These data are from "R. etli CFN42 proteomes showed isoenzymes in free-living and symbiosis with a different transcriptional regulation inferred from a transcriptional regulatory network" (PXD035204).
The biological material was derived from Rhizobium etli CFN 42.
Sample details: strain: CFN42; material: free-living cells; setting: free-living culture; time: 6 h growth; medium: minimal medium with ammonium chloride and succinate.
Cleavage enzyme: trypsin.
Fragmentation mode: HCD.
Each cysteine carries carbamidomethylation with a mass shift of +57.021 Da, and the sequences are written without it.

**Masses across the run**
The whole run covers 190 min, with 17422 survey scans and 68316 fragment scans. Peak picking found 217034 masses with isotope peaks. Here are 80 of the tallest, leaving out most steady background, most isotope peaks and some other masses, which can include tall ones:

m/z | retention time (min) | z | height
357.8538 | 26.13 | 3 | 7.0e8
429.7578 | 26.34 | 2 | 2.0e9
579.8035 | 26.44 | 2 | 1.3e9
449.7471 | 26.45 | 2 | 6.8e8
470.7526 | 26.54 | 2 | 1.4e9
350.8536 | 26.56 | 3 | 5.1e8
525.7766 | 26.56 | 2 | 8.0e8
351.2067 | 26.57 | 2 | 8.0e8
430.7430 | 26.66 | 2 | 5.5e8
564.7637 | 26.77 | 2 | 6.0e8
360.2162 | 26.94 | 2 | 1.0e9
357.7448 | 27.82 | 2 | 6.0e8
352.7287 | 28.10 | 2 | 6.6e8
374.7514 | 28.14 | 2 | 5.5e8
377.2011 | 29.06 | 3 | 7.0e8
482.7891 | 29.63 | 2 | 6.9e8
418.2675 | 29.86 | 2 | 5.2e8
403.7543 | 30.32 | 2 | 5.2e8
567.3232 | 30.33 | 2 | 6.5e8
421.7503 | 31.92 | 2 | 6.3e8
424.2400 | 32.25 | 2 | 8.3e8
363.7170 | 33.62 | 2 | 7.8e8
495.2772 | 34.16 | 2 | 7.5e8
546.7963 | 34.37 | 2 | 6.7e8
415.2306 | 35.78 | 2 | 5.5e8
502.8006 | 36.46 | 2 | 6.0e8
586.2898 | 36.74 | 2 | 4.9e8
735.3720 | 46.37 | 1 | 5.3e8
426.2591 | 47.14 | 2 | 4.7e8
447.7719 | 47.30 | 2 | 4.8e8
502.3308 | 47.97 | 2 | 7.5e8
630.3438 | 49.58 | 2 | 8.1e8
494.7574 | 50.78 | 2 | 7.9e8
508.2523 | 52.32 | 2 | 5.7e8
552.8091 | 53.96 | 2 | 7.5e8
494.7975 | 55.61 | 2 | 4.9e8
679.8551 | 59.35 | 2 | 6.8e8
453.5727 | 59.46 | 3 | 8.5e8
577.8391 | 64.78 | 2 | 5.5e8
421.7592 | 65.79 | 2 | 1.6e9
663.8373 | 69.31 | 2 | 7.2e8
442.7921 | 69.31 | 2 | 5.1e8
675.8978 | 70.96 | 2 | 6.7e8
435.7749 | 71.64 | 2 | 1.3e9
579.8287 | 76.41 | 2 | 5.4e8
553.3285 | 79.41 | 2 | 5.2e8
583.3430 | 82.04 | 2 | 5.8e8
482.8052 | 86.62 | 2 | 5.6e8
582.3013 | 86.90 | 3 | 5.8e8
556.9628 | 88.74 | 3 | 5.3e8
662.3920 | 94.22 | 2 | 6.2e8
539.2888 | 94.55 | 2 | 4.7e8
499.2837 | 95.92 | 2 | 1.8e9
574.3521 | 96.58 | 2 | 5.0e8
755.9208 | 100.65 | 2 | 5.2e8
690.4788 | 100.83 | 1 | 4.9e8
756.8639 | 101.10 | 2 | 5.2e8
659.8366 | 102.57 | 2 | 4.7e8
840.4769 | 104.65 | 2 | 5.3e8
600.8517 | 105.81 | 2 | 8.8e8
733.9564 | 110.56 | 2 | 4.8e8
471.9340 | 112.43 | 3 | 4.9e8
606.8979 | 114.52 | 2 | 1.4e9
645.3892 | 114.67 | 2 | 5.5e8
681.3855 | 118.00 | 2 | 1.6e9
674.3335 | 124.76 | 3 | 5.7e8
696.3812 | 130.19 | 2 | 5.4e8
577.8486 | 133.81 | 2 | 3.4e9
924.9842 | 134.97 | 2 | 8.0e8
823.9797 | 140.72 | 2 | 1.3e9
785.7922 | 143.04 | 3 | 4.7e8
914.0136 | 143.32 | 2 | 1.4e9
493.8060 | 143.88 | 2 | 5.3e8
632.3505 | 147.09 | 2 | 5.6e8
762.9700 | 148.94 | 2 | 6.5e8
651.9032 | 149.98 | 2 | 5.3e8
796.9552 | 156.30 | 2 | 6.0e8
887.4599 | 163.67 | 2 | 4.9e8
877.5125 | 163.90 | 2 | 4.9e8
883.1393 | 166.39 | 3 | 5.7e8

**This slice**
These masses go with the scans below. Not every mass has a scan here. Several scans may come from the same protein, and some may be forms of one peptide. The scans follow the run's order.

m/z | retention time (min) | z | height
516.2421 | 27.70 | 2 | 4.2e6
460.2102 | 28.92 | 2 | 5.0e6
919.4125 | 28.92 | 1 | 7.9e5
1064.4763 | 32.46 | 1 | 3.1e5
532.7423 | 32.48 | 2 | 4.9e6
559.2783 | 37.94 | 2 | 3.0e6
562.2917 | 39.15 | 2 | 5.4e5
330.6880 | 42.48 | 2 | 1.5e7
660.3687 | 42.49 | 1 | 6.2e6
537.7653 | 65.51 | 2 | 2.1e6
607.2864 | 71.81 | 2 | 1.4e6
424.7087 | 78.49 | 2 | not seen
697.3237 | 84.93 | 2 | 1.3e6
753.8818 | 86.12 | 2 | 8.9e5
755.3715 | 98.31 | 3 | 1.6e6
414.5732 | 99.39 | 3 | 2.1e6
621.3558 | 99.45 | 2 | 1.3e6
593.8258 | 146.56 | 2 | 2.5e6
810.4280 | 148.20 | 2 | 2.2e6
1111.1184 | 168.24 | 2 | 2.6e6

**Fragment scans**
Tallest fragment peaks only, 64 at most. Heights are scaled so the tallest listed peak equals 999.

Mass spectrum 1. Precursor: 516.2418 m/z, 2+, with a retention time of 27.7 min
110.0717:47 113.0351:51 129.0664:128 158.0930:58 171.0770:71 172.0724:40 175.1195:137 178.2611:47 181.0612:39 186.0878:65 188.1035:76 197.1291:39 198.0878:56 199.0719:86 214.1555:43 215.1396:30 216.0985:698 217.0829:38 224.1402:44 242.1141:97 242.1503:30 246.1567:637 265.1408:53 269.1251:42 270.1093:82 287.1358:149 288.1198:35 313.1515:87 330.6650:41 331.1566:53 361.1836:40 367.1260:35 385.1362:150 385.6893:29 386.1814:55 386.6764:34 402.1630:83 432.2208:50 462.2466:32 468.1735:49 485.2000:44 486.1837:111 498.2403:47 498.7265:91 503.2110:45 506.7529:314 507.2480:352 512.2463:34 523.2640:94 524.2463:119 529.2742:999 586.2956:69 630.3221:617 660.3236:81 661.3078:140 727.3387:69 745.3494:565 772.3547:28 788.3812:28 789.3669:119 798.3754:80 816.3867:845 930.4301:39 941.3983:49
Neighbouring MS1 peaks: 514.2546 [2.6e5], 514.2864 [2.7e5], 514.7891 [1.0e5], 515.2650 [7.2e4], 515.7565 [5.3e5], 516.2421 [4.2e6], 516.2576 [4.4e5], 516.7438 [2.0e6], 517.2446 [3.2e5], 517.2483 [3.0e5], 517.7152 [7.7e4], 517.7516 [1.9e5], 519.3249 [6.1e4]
Peak labels:
175.1195  y1
246.1567  y2
361.1836  y3
432.2208  y4
529.2742  y5
265.1408  y5++
630.3221  y6
745.3494  y7
816.3867  y8
930.4301  y9
216.0985  b2
287.1358  b3
402.1630  b4
503.2110  b5
158.0930  y1-NH3
512.2463  y5-NH3
727.3387  y7-H2O
798.3754  y8-H2O
198.0878  b2-H2O
199.0719  b2-NH3
269.1251  b3-H2O
270.1093  b3-NH3
385.1362  b4-NH3
485.2000  b5-H2O
486.1837  b5-NH3
188.1035  a2
186.0878  int. NA
217.0829  int. DT
288.1198  int. ADT
Proposed peptide: TNADTPADAR
Match probability: 99%
Runners-up: none in contention
Protein: Pyruvate, phosphate dikinase (ppdK, Q2KBH2)

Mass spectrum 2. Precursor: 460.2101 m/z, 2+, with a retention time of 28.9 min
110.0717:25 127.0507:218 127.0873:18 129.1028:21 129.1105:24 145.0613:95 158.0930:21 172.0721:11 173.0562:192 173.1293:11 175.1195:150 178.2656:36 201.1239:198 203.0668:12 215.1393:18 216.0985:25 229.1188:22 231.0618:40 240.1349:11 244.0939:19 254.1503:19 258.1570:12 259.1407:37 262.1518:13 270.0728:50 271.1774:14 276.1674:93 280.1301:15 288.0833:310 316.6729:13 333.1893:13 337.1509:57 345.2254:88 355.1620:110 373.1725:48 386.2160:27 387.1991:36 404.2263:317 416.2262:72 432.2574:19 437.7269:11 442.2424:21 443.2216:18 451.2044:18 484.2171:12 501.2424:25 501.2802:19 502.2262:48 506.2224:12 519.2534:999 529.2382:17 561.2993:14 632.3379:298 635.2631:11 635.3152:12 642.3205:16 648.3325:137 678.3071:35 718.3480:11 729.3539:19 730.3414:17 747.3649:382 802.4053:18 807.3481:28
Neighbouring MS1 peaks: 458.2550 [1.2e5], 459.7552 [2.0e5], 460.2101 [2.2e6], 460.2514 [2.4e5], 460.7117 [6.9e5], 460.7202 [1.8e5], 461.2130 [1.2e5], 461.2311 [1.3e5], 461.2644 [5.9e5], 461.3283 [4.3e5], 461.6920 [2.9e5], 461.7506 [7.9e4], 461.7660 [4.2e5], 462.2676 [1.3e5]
Peak labels:
175.1195  y1
276.1674  y2
404.2263  y3
519.2534  y4
632.3379  y5
316.6729  y5++
747.3649  y6
173.0562  b2
288.0833  b3
158.0930  y1-NH3
258.1570  y2-H2O
259.1407  y2-NH3
386.2160  y3-H2O
387.1991  y3-NH3
501.2424  y4-H2O
502.2262  y4-NH3
729.3539  y6-H2O
730.3414  y6-NH3
270.0728  b3-H2O
145.0613  a2
451.2044  precursor-H2O++
201.1239  int. DI-CO
203.0668  int. DD-CO
216.0985  int. DQ-CO
229.1188  int. DI
231.0618  int. DD
244.0939  int. DQ
Proposed peptide: GDDIDQTR
Match probability: 99%
Runners-up: none in contention
Protein: Probable D-ribose ABC transporter, substrate-binding protein (RHE_PF00217, Q2JZ78)

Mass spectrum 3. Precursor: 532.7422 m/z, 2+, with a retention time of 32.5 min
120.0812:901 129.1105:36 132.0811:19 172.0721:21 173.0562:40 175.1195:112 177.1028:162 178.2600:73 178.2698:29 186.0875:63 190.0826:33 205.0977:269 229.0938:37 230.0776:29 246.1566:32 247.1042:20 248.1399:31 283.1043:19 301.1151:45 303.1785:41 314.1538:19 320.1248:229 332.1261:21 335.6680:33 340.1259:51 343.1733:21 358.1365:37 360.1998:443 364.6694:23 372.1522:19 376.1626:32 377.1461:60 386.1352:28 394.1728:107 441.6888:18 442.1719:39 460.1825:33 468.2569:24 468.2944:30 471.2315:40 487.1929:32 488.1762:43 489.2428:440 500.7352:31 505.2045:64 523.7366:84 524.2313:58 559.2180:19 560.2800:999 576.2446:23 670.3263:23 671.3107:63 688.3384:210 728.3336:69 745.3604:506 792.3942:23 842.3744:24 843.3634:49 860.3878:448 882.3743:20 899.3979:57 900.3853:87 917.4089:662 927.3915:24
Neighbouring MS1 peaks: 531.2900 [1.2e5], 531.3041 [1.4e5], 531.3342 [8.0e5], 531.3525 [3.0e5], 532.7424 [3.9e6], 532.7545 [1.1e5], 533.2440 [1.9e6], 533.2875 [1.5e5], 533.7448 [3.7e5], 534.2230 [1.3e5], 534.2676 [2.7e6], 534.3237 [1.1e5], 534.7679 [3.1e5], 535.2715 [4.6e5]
Peak labels:
175.1195  y1
246.1566  y2
303.1785  y3
360.1998  y4
489.2428  y5
560.2800  y6
688.3384  y7
745.3604  y8
860.3878  y9
917.4089  y10
205.0977  b2
320.1248  b3
377.1461  b4
505.2045  b5
576.2446  b6
343.1733  y4-NH3
471.2315  y5-H2O
670.3263  y7-H2O
671.3107  y7-NH3
335.6680  y7-H2O++
728.3336  y8-NH3
364.6694  y8-NH3++
842.3744  y9-H2O
843.3634  y9-NH3
899.3979  y10-H2O
900.3853  y10-NH3
487.1929  b5-H2O
488.1762  b5-NH3
559.2180  b6-NH3
177.1028  a2
523.7366  precursor-H2O++
524.2313  precursor-NH3++
173.0562  int. GD
186.0875  int. GQ
230.0776  int. GDG
301.1151  int. DGQ
358.1365  int. GDGQ
372.1522  int. DGQA
120.0812  F immonium
Proposed peptide: FGDGQAEGGAR
Match probability: 99%
Runners-up: none in contention
Protein: Pyruvate, phosphate dikinase (ppdK, Q2KBH2)

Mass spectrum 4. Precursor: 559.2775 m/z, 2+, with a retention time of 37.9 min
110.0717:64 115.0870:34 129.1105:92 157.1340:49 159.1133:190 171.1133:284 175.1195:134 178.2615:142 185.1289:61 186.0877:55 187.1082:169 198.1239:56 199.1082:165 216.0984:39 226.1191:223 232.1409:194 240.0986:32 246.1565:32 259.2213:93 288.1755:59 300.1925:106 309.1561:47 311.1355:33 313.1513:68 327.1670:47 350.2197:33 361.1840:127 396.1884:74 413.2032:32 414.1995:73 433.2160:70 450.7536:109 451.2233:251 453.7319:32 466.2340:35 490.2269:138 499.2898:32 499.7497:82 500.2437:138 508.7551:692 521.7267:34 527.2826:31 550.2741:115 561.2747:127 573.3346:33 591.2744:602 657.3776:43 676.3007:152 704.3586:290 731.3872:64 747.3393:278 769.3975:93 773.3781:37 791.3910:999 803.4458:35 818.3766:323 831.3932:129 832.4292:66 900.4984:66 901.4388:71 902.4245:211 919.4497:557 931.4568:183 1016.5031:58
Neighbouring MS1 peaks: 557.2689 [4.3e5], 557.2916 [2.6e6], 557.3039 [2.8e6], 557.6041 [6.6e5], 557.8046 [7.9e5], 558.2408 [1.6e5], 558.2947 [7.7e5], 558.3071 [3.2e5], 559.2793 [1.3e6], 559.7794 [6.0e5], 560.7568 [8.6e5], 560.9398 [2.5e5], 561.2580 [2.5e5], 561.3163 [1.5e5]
Peak labels:
175.1195  y1
232.1409  y2
361.1840  y3
490.2269  y4
591.2744  y5
704.3586  y6
791.3910  y7
919.4497  y8
1016.5031  y9
508.7551  y9++
199.1082  b2
327.1670  b3
414.1995  b4
527.2826  b5
773.3781  y7-H2O
901.4388  y8-H2O
902.4245  y8-NH3
451.2233  y8-H2O++
499.7497  y9-H2O++
500.2437  y9-NH3++
309.1561  b3-H2O
396.1884  b4-H2O
171.1133  a2
499.2898  a5
550.2741  precursor-H2O++
198.1239  int. PQ-CO
216.0984  int. QS
226.1191  int. PQ
313.1513  int. PQS
Proposed peptide: TPQSITEEGR
Match probability: 99%
Runners-up: none in contention
Protein: Pyruvate, phosphate dikinase (ppdK, Q2KBH2)
Another precursor seems to contribute: SVLAADQGNSR, charge 2, m/z 559.28; its peaks: b2 187.1082, b3 300.1925, y4 433.2160, y5 561.2747, y6 676.3007, y7 747.3393, y8 818.3766, y9 931.4568

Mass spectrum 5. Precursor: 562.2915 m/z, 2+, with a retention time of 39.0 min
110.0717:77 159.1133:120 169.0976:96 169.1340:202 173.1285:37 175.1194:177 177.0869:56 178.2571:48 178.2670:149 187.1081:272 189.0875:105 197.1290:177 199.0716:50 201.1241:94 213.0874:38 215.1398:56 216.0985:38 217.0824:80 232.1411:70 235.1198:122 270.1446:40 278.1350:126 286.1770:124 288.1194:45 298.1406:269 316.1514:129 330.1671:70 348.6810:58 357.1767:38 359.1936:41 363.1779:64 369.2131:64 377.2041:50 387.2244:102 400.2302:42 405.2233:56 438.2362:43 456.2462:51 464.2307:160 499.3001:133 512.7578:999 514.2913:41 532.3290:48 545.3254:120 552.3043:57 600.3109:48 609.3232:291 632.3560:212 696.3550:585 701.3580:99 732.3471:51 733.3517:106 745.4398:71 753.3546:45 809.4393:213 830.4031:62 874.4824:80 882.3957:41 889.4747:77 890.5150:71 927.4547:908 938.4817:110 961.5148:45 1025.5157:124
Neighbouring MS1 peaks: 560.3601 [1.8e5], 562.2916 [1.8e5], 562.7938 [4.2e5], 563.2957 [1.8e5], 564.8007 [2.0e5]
Peak labels:
175.1194  y1
400.2302  y4
600.3109  y6
701.3580  y7
830.4031  y8
927.4547  y9
464.2307  y9++
512.7578  y10++
197.1290  b2
169.1340  a2
Proposed peptide: VPPETAEGAPR
Match probability: 99%
Runners-up: none in contention
Protein: Probable transcriptional regulator protein, AraC family (RHE_CH02611, Q2K703)

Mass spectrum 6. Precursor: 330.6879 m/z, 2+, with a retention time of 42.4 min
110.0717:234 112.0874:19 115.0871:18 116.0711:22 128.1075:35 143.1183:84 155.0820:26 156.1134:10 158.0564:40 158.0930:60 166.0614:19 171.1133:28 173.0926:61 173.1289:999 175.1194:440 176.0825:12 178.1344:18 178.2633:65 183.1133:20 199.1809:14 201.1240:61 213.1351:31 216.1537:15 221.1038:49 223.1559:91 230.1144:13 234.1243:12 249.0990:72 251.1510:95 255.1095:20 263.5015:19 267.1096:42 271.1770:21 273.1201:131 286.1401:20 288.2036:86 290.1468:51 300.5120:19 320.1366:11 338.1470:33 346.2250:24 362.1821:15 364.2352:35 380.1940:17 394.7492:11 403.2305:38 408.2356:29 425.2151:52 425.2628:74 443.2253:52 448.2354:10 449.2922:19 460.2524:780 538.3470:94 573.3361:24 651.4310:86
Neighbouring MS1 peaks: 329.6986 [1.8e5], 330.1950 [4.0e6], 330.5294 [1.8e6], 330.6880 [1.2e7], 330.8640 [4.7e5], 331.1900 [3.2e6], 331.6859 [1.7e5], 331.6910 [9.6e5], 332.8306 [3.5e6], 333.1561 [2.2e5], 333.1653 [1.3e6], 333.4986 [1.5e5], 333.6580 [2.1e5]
Peak labels:
403.2305  y4
460.2524  y5
573.3361  y6
201.1240  b2
443.2253  b5
183.1133  b2-H2O
425.2151  b5-H2O
173.1289  a2
143.1183  int. LG-CO
171.1133  int. LG
Proposed peptide: SLGQGAK
Match probability: 90%
Runners-up: none in contention
Protein: Hypothetical conserved protein (RHE_CH02172, Q2K882)

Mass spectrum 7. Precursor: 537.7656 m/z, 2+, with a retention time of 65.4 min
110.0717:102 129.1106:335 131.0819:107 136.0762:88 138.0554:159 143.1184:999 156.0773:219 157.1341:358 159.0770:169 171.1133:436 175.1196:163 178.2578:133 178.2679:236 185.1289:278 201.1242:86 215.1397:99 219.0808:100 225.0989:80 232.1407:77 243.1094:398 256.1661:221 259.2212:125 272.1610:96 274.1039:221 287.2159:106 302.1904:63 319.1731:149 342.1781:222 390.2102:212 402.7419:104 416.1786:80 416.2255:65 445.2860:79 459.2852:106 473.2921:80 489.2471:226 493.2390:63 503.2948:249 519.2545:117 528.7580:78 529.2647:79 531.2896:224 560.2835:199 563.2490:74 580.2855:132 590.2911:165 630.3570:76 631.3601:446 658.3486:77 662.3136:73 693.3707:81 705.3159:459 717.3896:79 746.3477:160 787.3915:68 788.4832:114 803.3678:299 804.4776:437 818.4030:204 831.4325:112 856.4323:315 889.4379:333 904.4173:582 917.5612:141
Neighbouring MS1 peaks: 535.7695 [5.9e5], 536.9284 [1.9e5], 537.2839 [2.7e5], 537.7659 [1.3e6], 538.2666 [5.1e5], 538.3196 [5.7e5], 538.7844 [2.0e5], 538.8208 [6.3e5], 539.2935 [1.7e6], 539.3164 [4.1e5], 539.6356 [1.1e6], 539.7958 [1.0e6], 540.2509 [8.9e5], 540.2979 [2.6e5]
Peak labels: none
Proposed peptide: no confident match

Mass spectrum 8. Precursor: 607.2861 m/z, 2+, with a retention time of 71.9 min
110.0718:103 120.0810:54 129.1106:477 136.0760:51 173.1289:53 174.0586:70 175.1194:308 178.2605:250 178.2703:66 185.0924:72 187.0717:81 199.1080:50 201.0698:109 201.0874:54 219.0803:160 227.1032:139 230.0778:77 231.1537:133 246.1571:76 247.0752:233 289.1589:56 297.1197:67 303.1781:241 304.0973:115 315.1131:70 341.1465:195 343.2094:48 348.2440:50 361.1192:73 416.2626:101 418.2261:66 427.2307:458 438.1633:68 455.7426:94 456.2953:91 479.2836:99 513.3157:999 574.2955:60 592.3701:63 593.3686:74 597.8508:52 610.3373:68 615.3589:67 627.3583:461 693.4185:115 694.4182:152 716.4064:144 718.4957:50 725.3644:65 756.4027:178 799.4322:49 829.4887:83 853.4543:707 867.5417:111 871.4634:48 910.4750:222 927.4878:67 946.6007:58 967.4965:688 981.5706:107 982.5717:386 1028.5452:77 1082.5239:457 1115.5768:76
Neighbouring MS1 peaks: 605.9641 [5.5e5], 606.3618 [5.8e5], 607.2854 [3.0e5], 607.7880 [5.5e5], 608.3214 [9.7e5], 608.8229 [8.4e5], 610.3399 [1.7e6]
Peak labels:
175.1194  y1
246.1571  y2
303.1781  y3
416.2626  y4
513.3157  y5
627.3583  y6
756.4027  y7
853.4543  y8
427.2307  y8++
910.4750  y9
455.7426  y9++
967.4965  y10
1082.5239  y11
247.0752  b2
304.0973  b3
361.1192  b4
610.3373  y6-NH3
418.2261  y8-H2O++
219.0803  a2
199.1080  int. PE-CO
227.1032  int. PE
230.0778  int. DGG
341.1465  int. PEN
Proposed peptide: MDGGPENPLGAR
Match probability: 99%
Runners-up: none in contention
Protein: Hypothetical conserved protein (RHE_CH00814, Q2KC11)

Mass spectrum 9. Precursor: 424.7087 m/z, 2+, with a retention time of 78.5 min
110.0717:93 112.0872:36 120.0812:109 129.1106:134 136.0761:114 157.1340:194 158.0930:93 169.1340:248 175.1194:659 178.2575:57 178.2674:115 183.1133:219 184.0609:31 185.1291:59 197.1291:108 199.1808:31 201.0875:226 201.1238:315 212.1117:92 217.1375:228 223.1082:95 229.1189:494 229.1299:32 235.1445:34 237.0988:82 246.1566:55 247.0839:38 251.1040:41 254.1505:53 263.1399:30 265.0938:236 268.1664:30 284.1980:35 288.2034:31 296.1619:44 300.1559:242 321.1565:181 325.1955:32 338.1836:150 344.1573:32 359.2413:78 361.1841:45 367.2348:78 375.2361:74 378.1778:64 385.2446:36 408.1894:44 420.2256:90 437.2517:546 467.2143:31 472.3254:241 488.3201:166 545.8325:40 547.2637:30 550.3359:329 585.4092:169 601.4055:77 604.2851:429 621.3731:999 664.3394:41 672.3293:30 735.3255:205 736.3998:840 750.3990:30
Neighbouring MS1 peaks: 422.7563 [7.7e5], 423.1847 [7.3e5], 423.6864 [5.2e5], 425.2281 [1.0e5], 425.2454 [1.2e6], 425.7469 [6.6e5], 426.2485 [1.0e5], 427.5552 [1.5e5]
Peak labels:
175.1194  y1
361.1841  y3
547.2637  y4
604.2851  y5
735.3255  y6
158.0930  y1-NH3
344.1573  y3-NH3
217.1375  a2
112.0872  R-NH3 immonium
Proposed peptide: IMGWADR
Match probability: 90%
Runners-up: none in contention
Protein: Pyruvate, phosphate dikinase (ppdK, Q2KBH2)
Another precursor seems to contribute: LDAIVYR, charge 2, m/z 425.25; its peaks: b2 229.1189, b3 300.1559, y2 338.1836, y3 437.2517, y4 550.3359, y5 621.3731, y6 736.3998

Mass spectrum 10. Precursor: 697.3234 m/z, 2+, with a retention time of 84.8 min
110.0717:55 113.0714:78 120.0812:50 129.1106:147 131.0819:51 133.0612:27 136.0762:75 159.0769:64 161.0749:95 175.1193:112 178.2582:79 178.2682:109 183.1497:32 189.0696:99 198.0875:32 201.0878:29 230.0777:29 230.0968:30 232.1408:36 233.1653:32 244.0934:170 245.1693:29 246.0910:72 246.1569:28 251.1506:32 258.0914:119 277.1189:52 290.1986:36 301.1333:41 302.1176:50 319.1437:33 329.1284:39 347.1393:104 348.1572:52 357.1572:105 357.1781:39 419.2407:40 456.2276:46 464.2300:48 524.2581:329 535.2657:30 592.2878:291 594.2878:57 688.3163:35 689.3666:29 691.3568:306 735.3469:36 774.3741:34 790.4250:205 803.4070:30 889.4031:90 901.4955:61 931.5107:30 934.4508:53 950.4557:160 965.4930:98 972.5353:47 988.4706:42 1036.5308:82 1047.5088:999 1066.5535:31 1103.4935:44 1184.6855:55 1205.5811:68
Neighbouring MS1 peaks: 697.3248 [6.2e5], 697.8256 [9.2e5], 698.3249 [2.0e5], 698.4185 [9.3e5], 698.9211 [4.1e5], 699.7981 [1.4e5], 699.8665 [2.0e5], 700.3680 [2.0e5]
Peak labels:
175.1193  y1
464.2300  y4
535.2657  y5
592.2878  y6
691.3568  y7
790.4250  y8
950.4557  y9
1047.5088  y10
524.2581  y10++
1205.5811  y12
189.0696  b2
246.0910  b3
347.1393  b4
594.2878  y12-H2O++
329.1284  b4-H2O
161.0749  a2
319.1437  a4
688.3163  precursor-H2O++
131.0819  int. GT-CO
159.0769  int. GT
230.0968  int. PC-CO
258.0914  int. PC
357.1572  int. PCV
456.2276  int. PCVV
Proposed peptide: GMGTPCVVGAGTMR
Match probability: 99%
Runners-up: none in contention
Protein: Pyruvate, phosphate dikinase (ppdK, Q2KBH2)

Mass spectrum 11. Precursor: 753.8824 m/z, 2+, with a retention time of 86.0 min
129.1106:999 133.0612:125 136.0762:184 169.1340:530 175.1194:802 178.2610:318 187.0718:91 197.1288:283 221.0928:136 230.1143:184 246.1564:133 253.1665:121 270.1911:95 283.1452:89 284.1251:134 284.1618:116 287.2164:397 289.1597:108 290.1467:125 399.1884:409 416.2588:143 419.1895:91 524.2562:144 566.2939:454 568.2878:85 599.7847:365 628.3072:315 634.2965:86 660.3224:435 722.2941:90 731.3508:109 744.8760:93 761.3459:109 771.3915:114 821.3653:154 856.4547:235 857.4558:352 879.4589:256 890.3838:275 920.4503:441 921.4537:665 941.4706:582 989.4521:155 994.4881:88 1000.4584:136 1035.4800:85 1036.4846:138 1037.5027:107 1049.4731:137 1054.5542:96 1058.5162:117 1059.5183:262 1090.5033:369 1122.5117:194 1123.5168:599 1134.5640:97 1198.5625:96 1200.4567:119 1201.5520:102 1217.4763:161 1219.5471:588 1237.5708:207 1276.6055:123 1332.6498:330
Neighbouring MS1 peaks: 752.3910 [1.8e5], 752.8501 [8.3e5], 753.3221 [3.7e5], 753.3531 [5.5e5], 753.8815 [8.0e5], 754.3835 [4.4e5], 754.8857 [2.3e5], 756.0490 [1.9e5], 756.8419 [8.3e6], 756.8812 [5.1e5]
Peak labels:
175.1194  y1
290.1467  y2
566.2939  y4
879.4589  y7
994.4881  y8
1237.5708  y10
270.1911  b2
628.3072  b5
941.4706  b8
1054.5542  b9
1332.6498  b11
253.1665  b2-NH3
744.8760  precursor-H2O++
136.0762  Y immonium
Proposed peptide: LRNEDVVDLYDR
Match probability: 99%
Runners-up: none in contention
Protein: Hypothetical conserved protein (RHE_CH00814, Q2KC11)
Another precursor seems to contribute: GEPVSDPDSIVSM[+15.9949]R, charge 2, m/z 752.85; its peaks: b2 187.0718, b3 284.1251, y8 920.4503, y9 1035.4800, y10 1122.5117

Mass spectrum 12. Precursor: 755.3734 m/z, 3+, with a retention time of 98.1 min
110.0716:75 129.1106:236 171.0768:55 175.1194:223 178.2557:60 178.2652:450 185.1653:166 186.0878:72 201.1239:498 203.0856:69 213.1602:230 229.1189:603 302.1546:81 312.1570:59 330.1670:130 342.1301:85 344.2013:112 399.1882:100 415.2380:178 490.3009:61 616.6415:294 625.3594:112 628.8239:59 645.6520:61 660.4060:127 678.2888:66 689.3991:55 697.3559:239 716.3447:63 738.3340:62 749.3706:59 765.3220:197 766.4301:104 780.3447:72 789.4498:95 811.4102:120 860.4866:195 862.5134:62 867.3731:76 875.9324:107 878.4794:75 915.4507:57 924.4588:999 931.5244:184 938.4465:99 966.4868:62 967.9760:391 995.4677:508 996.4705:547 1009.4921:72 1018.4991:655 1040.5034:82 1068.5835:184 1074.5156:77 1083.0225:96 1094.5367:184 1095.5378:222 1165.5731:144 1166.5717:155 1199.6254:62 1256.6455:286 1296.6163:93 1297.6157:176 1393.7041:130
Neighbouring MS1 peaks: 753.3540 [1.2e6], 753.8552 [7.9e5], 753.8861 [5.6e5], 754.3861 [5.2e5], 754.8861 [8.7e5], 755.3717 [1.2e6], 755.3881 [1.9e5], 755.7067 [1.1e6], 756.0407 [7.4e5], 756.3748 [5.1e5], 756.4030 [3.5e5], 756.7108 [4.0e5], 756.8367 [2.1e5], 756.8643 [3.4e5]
Peak labels:
175.1194  y1
490.3009  y4
660.4060  y6
789.4498  y7
860.4866  y8
931.5244  y9
1068.5835  y10
1199.6254  y11
1256.6455  y12
628.8239  y12++
1393.7041  y13
697.3559  y13++
811.4102  y15++
875.9324  y16++
924.4588  y17++
967.9760  y18++
645.6520  y18+++
1018.4991  y19++
1083.0225  y20++
229.1189  b2
330.1670  b3
738.3340  b14++
915.4507  y17-H2O++
1009.4921  y19-H2O++
1074.5156  y20-NH3++
312.1570  b3-H2O
399.1882  b4-H2O
201.1239  a2
749.3706  precursor-H2O+++
342.1301  int. PED
110.0716  H immonium
Proposed peptide: VETSPEDIHGMHAAEGILTTR
Match probability: 99%
Runners-up: none in contention
Protein: Pyruvate, phosphate dikinase (ppdK, Q2KBH2)

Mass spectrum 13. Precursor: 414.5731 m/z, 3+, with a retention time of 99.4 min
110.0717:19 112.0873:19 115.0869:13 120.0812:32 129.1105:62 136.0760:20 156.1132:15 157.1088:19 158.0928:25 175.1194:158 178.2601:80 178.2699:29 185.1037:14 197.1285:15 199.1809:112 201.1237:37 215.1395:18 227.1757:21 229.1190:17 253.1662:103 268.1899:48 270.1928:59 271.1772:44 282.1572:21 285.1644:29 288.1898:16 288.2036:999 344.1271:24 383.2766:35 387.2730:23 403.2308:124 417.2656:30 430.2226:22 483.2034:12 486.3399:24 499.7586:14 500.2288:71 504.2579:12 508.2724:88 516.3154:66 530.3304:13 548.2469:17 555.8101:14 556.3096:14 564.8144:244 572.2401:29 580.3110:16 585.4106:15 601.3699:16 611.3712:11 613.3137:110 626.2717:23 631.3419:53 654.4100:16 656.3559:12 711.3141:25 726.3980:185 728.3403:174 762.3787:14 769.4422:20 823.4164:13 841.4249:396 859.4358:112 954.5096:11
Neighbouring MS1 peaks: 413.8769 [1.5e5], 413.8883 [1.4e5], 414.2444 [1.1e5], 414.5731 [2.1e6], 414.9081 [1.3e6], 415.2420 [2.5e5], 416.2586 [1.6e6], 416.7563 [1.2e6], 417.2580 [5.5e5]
Peak labels:
175.1194  y1
288.2036  y2
403.2308  y3
516.3154  y4
631.3419  y5
762.3787  y6
859.4358  y7
430.2226  y7++
508.2724  y8++
564.8144  y9++
227.1757  b2
383.2766  b3
611.3712  b5
726.3980  b6
954.5096  b8
157.1088  y1-H2O
158.0928  y1-NH3
270.1928  y2-H2O
271.1772  y2-NH3
841.4249  y7-H2O
499.7586  y8-NH3++
555.8101  y9-H2O++
199.1809  a2
201.1237  int. DI-CO
229.1190  int. DI
344.1271  int. PMD
500.2288  int. RPMD
572.2401  int. PMDID
112.0873  R-NH3 immonium
556.3096  y9-H2O++ 13C
Proposed peptide: IIRPMDIDIR
Match probability: 99%
Runners-up: none in contention
Protein: 2-oxo-hepta-3-ene-1,7-dioate hydratase protein (RHE_CH02299, Q2K7V7)

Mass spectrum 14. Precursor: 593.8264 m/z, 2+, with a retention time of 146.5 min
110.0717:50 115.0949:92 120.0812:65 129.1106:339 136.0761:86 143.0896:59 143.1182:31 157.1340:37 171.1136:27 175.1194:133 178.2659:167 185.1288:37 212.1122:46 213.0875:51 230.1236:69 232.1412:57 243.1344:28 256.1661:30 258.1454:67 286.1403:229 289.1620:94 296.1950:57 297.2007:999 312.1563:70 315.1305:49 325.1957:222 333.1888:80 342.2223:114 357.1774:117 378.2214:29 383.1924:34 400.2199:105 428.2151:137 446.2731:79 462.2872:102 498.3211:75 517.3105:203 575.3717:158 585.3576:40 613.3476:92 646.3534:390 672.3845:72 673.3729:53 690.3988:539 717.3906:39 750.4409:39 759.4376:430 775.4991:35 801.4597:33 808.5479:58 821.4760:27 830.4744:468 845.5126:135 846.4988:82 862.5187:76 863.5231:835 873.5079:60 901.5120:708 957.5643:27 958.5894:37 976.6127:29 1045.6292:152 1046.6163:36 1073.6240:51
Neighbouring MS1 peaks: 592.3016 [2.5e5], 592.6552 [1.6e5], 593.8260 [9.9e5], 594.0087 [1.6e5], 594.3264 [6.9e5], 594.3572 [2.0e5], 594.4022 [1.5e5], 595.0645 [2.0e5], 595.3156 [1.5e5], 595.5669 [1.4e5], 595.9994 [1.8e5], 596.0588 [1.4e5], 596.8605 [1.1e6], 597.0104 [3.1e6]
Peak labels:
175.1194  y1
232.1412  y2
333.1888  y3
446.2731  y4
517.3105  y5
646.3534  y6
759.4376  y7
830.4744  y8
901.5120  y9
286.1403  b3
357.1774  b4
428.2151  b5
258.1454  a3
400.2199  a5
256.1661  int. IAA
Proposed peptide: DGIAAIEAITGR
Match probability: 99%
Runners-up: none in contention
Protein: Pyruvate, phosphate dikinase (ppdK, Q2KBH2)

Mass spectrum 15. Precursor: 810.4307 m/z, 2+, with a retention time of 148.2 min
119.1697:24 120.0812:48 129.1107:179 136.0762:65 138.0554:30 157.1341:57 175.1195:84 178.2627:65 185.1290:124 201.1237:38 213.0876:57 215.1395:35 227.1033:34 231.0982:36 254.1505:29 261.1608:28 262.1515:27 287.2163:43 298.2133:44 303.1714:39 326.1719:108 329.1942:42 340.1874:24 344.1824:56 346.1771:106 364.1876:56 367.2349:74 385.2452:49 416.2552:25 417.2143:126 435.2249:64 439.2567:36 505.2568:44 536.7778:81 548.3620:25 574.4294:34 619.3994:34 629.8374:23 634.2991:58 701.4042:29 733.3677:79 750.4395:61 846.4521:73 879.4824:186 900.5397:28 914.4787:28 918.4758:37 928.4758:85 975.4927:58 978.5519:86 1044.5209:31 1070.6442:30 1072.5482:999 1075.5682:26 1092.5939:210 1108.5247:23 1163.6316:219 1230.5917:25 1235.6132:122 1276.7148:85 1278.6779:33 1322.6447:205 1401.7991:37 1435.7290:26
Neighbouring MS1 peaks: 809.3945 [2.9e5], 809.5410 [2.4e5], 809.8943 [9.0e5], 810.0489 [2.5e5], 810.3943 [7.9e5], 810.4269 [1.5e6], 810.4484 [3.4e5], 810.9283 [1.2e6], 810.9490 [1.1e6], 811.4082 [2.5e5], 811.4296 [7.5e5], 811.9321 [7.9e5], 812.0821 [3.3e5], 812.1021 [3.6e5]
Peak labels:
175.1195  y1
505.2568  y4
634.2991  y5
733.3677  y6
846.4521  y7
975.4927  y8
1072.5482  y9
536.7778  y9++
1235.6132  y10
1322.6447  y11
1435.7290  y12
185.1290  b2
298.2133  b3
385.2452  b4
367.2349  b4-H2O
157.1341  a2
201.1237  int. IS
227.1033  int. PE
340.1874  int. PEI
346.1771  int. ISY-H2O
364.1876  int. ISY
435.2249  int. AISY
439.2567  int. PEIV
136.0762  Y immonium
Proposed peptide: LAISYPEIVEMQAR
Match probability: 99%
Runners-up: none in contention
Protein: Pyruvate, phosphate dikinase (ppdK, Q2KBH2)

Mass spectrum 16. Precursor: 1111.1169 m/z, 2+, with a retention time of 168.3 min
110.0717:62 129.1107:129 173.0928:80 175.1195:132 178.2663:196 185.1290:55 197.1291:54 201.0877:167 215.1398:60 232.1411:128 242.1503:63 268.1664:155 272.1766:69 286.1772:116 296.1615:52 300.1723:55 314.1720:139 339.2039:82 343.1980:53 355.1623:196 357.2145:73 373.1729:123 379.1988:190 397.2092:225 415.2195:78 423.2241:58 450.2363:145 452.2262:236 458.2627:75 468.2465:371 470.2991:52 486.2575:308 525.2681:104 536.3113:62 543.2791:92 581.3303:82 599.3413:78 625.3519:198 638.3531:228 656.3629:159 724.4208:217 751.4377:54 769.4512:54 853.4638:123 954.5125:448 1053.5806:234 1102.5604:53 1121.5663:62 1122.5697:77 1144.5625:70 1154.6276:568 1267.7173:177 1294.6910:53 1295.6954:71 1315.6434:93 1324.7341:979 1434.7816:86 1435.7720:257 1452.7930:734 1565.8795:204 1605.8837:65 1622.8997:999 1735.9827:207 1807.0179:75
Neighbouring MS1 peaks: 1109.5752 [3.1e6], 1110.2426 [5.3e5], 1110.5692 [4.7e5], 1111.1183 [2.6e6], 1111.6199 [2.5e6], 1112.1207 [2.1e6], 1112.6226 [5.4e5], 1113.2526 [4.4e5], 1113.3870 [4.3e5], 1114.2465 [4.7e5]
Peak labels: none
Proposed peptide: unknown

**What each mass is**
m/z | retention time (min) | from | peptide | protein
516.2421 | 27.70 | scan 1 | TNADTPADAR | ppdK
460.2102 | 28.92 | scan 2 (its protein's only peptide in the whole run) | GDDIDQTR | Probable D-ribose ABC transporter, substrate-binding protein (Q2JZ78) (rests on one peptide)
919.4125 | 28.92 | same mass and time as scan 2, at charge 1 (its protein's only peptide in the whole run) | GDDIDQTR | Probable D-ribose ABC transporter, substrate-binding protein (Q2JZ78) (rests on one peptide)
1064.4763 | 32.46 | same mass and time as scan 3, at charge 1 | FGDGQAEGGAR | ppdK
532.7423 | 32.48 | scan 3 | FGDGQAEGGAR | ppdK
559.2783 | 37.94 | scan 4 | TPQSITEEGR | ppdK
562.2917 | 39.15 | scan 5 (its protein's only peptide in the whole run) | VPPETAEGAPR | Probable transcriptional regulator protein, AraC family (Q2K703) (rests on one peptide)
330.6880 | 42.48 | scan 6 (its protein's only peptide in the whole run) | SLGQGAK | Hypothetical conserved protein (Q2K882) (rests on one peptide)
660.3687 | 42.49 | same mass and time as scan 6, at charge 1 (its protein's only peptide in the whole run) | SLGQGAK | Hypothetical conserved protein (Q2K882) (rests on one peptide)
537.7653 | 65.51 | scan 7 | unassigned | -
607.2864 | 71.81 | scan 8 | MDGGPENPLGAR | Hypothetical conserved protein (Q2KC11)
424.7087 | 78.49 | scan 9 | IMGWADR | ppdK
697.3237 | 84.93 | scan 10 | GMGTPCVVGAGTMR | ppdK
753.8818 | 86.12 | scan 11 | LRNEDVVDLYDR | Hypothetical conserved protein (Q2KC11)
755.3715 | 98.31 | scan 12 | VETSPEDIHGMHAAEGILTTR | ppdK
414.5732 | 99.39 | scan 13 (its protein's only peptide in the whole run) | IIRPMDIDIR | 2-oxo-hepta-3-ene-1,7-dioate hydratase protein (Q2K7V7) (rests on one peptide)
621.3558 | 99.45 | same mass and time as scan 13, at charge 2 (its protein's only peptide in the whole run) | IIRPMDIDIR | 2-oxo-hepta-3-ene-1,7-dioate hydratase protein (Q2K7V7) (rests on one peptide)
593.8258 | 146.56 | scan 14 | DGIAAIEAITGR | ppdK
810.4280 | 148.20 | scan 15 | LAISYPEIVEMQAR | ppdK
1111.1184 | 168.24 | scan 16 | unassigned | -

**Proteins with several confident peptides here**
- Scans 1, 3, 4, 9, 10, 12, 14 and 15: 8 peptides of Pyruvate, phosphate dikinase (ppdK, Q2KBH2). These scans cover residues 8-18, 71-82, 290-299, 442-462, 475-488, 537-543, 551-560 and 682-695 of its 888 residues.
- Scans 8 and 11: 2 peptides of Hypothetical conserved protein (RHE_CH00814, Q2KC11). These scans cover residues 186-197 and 228-239 of its 249 residues.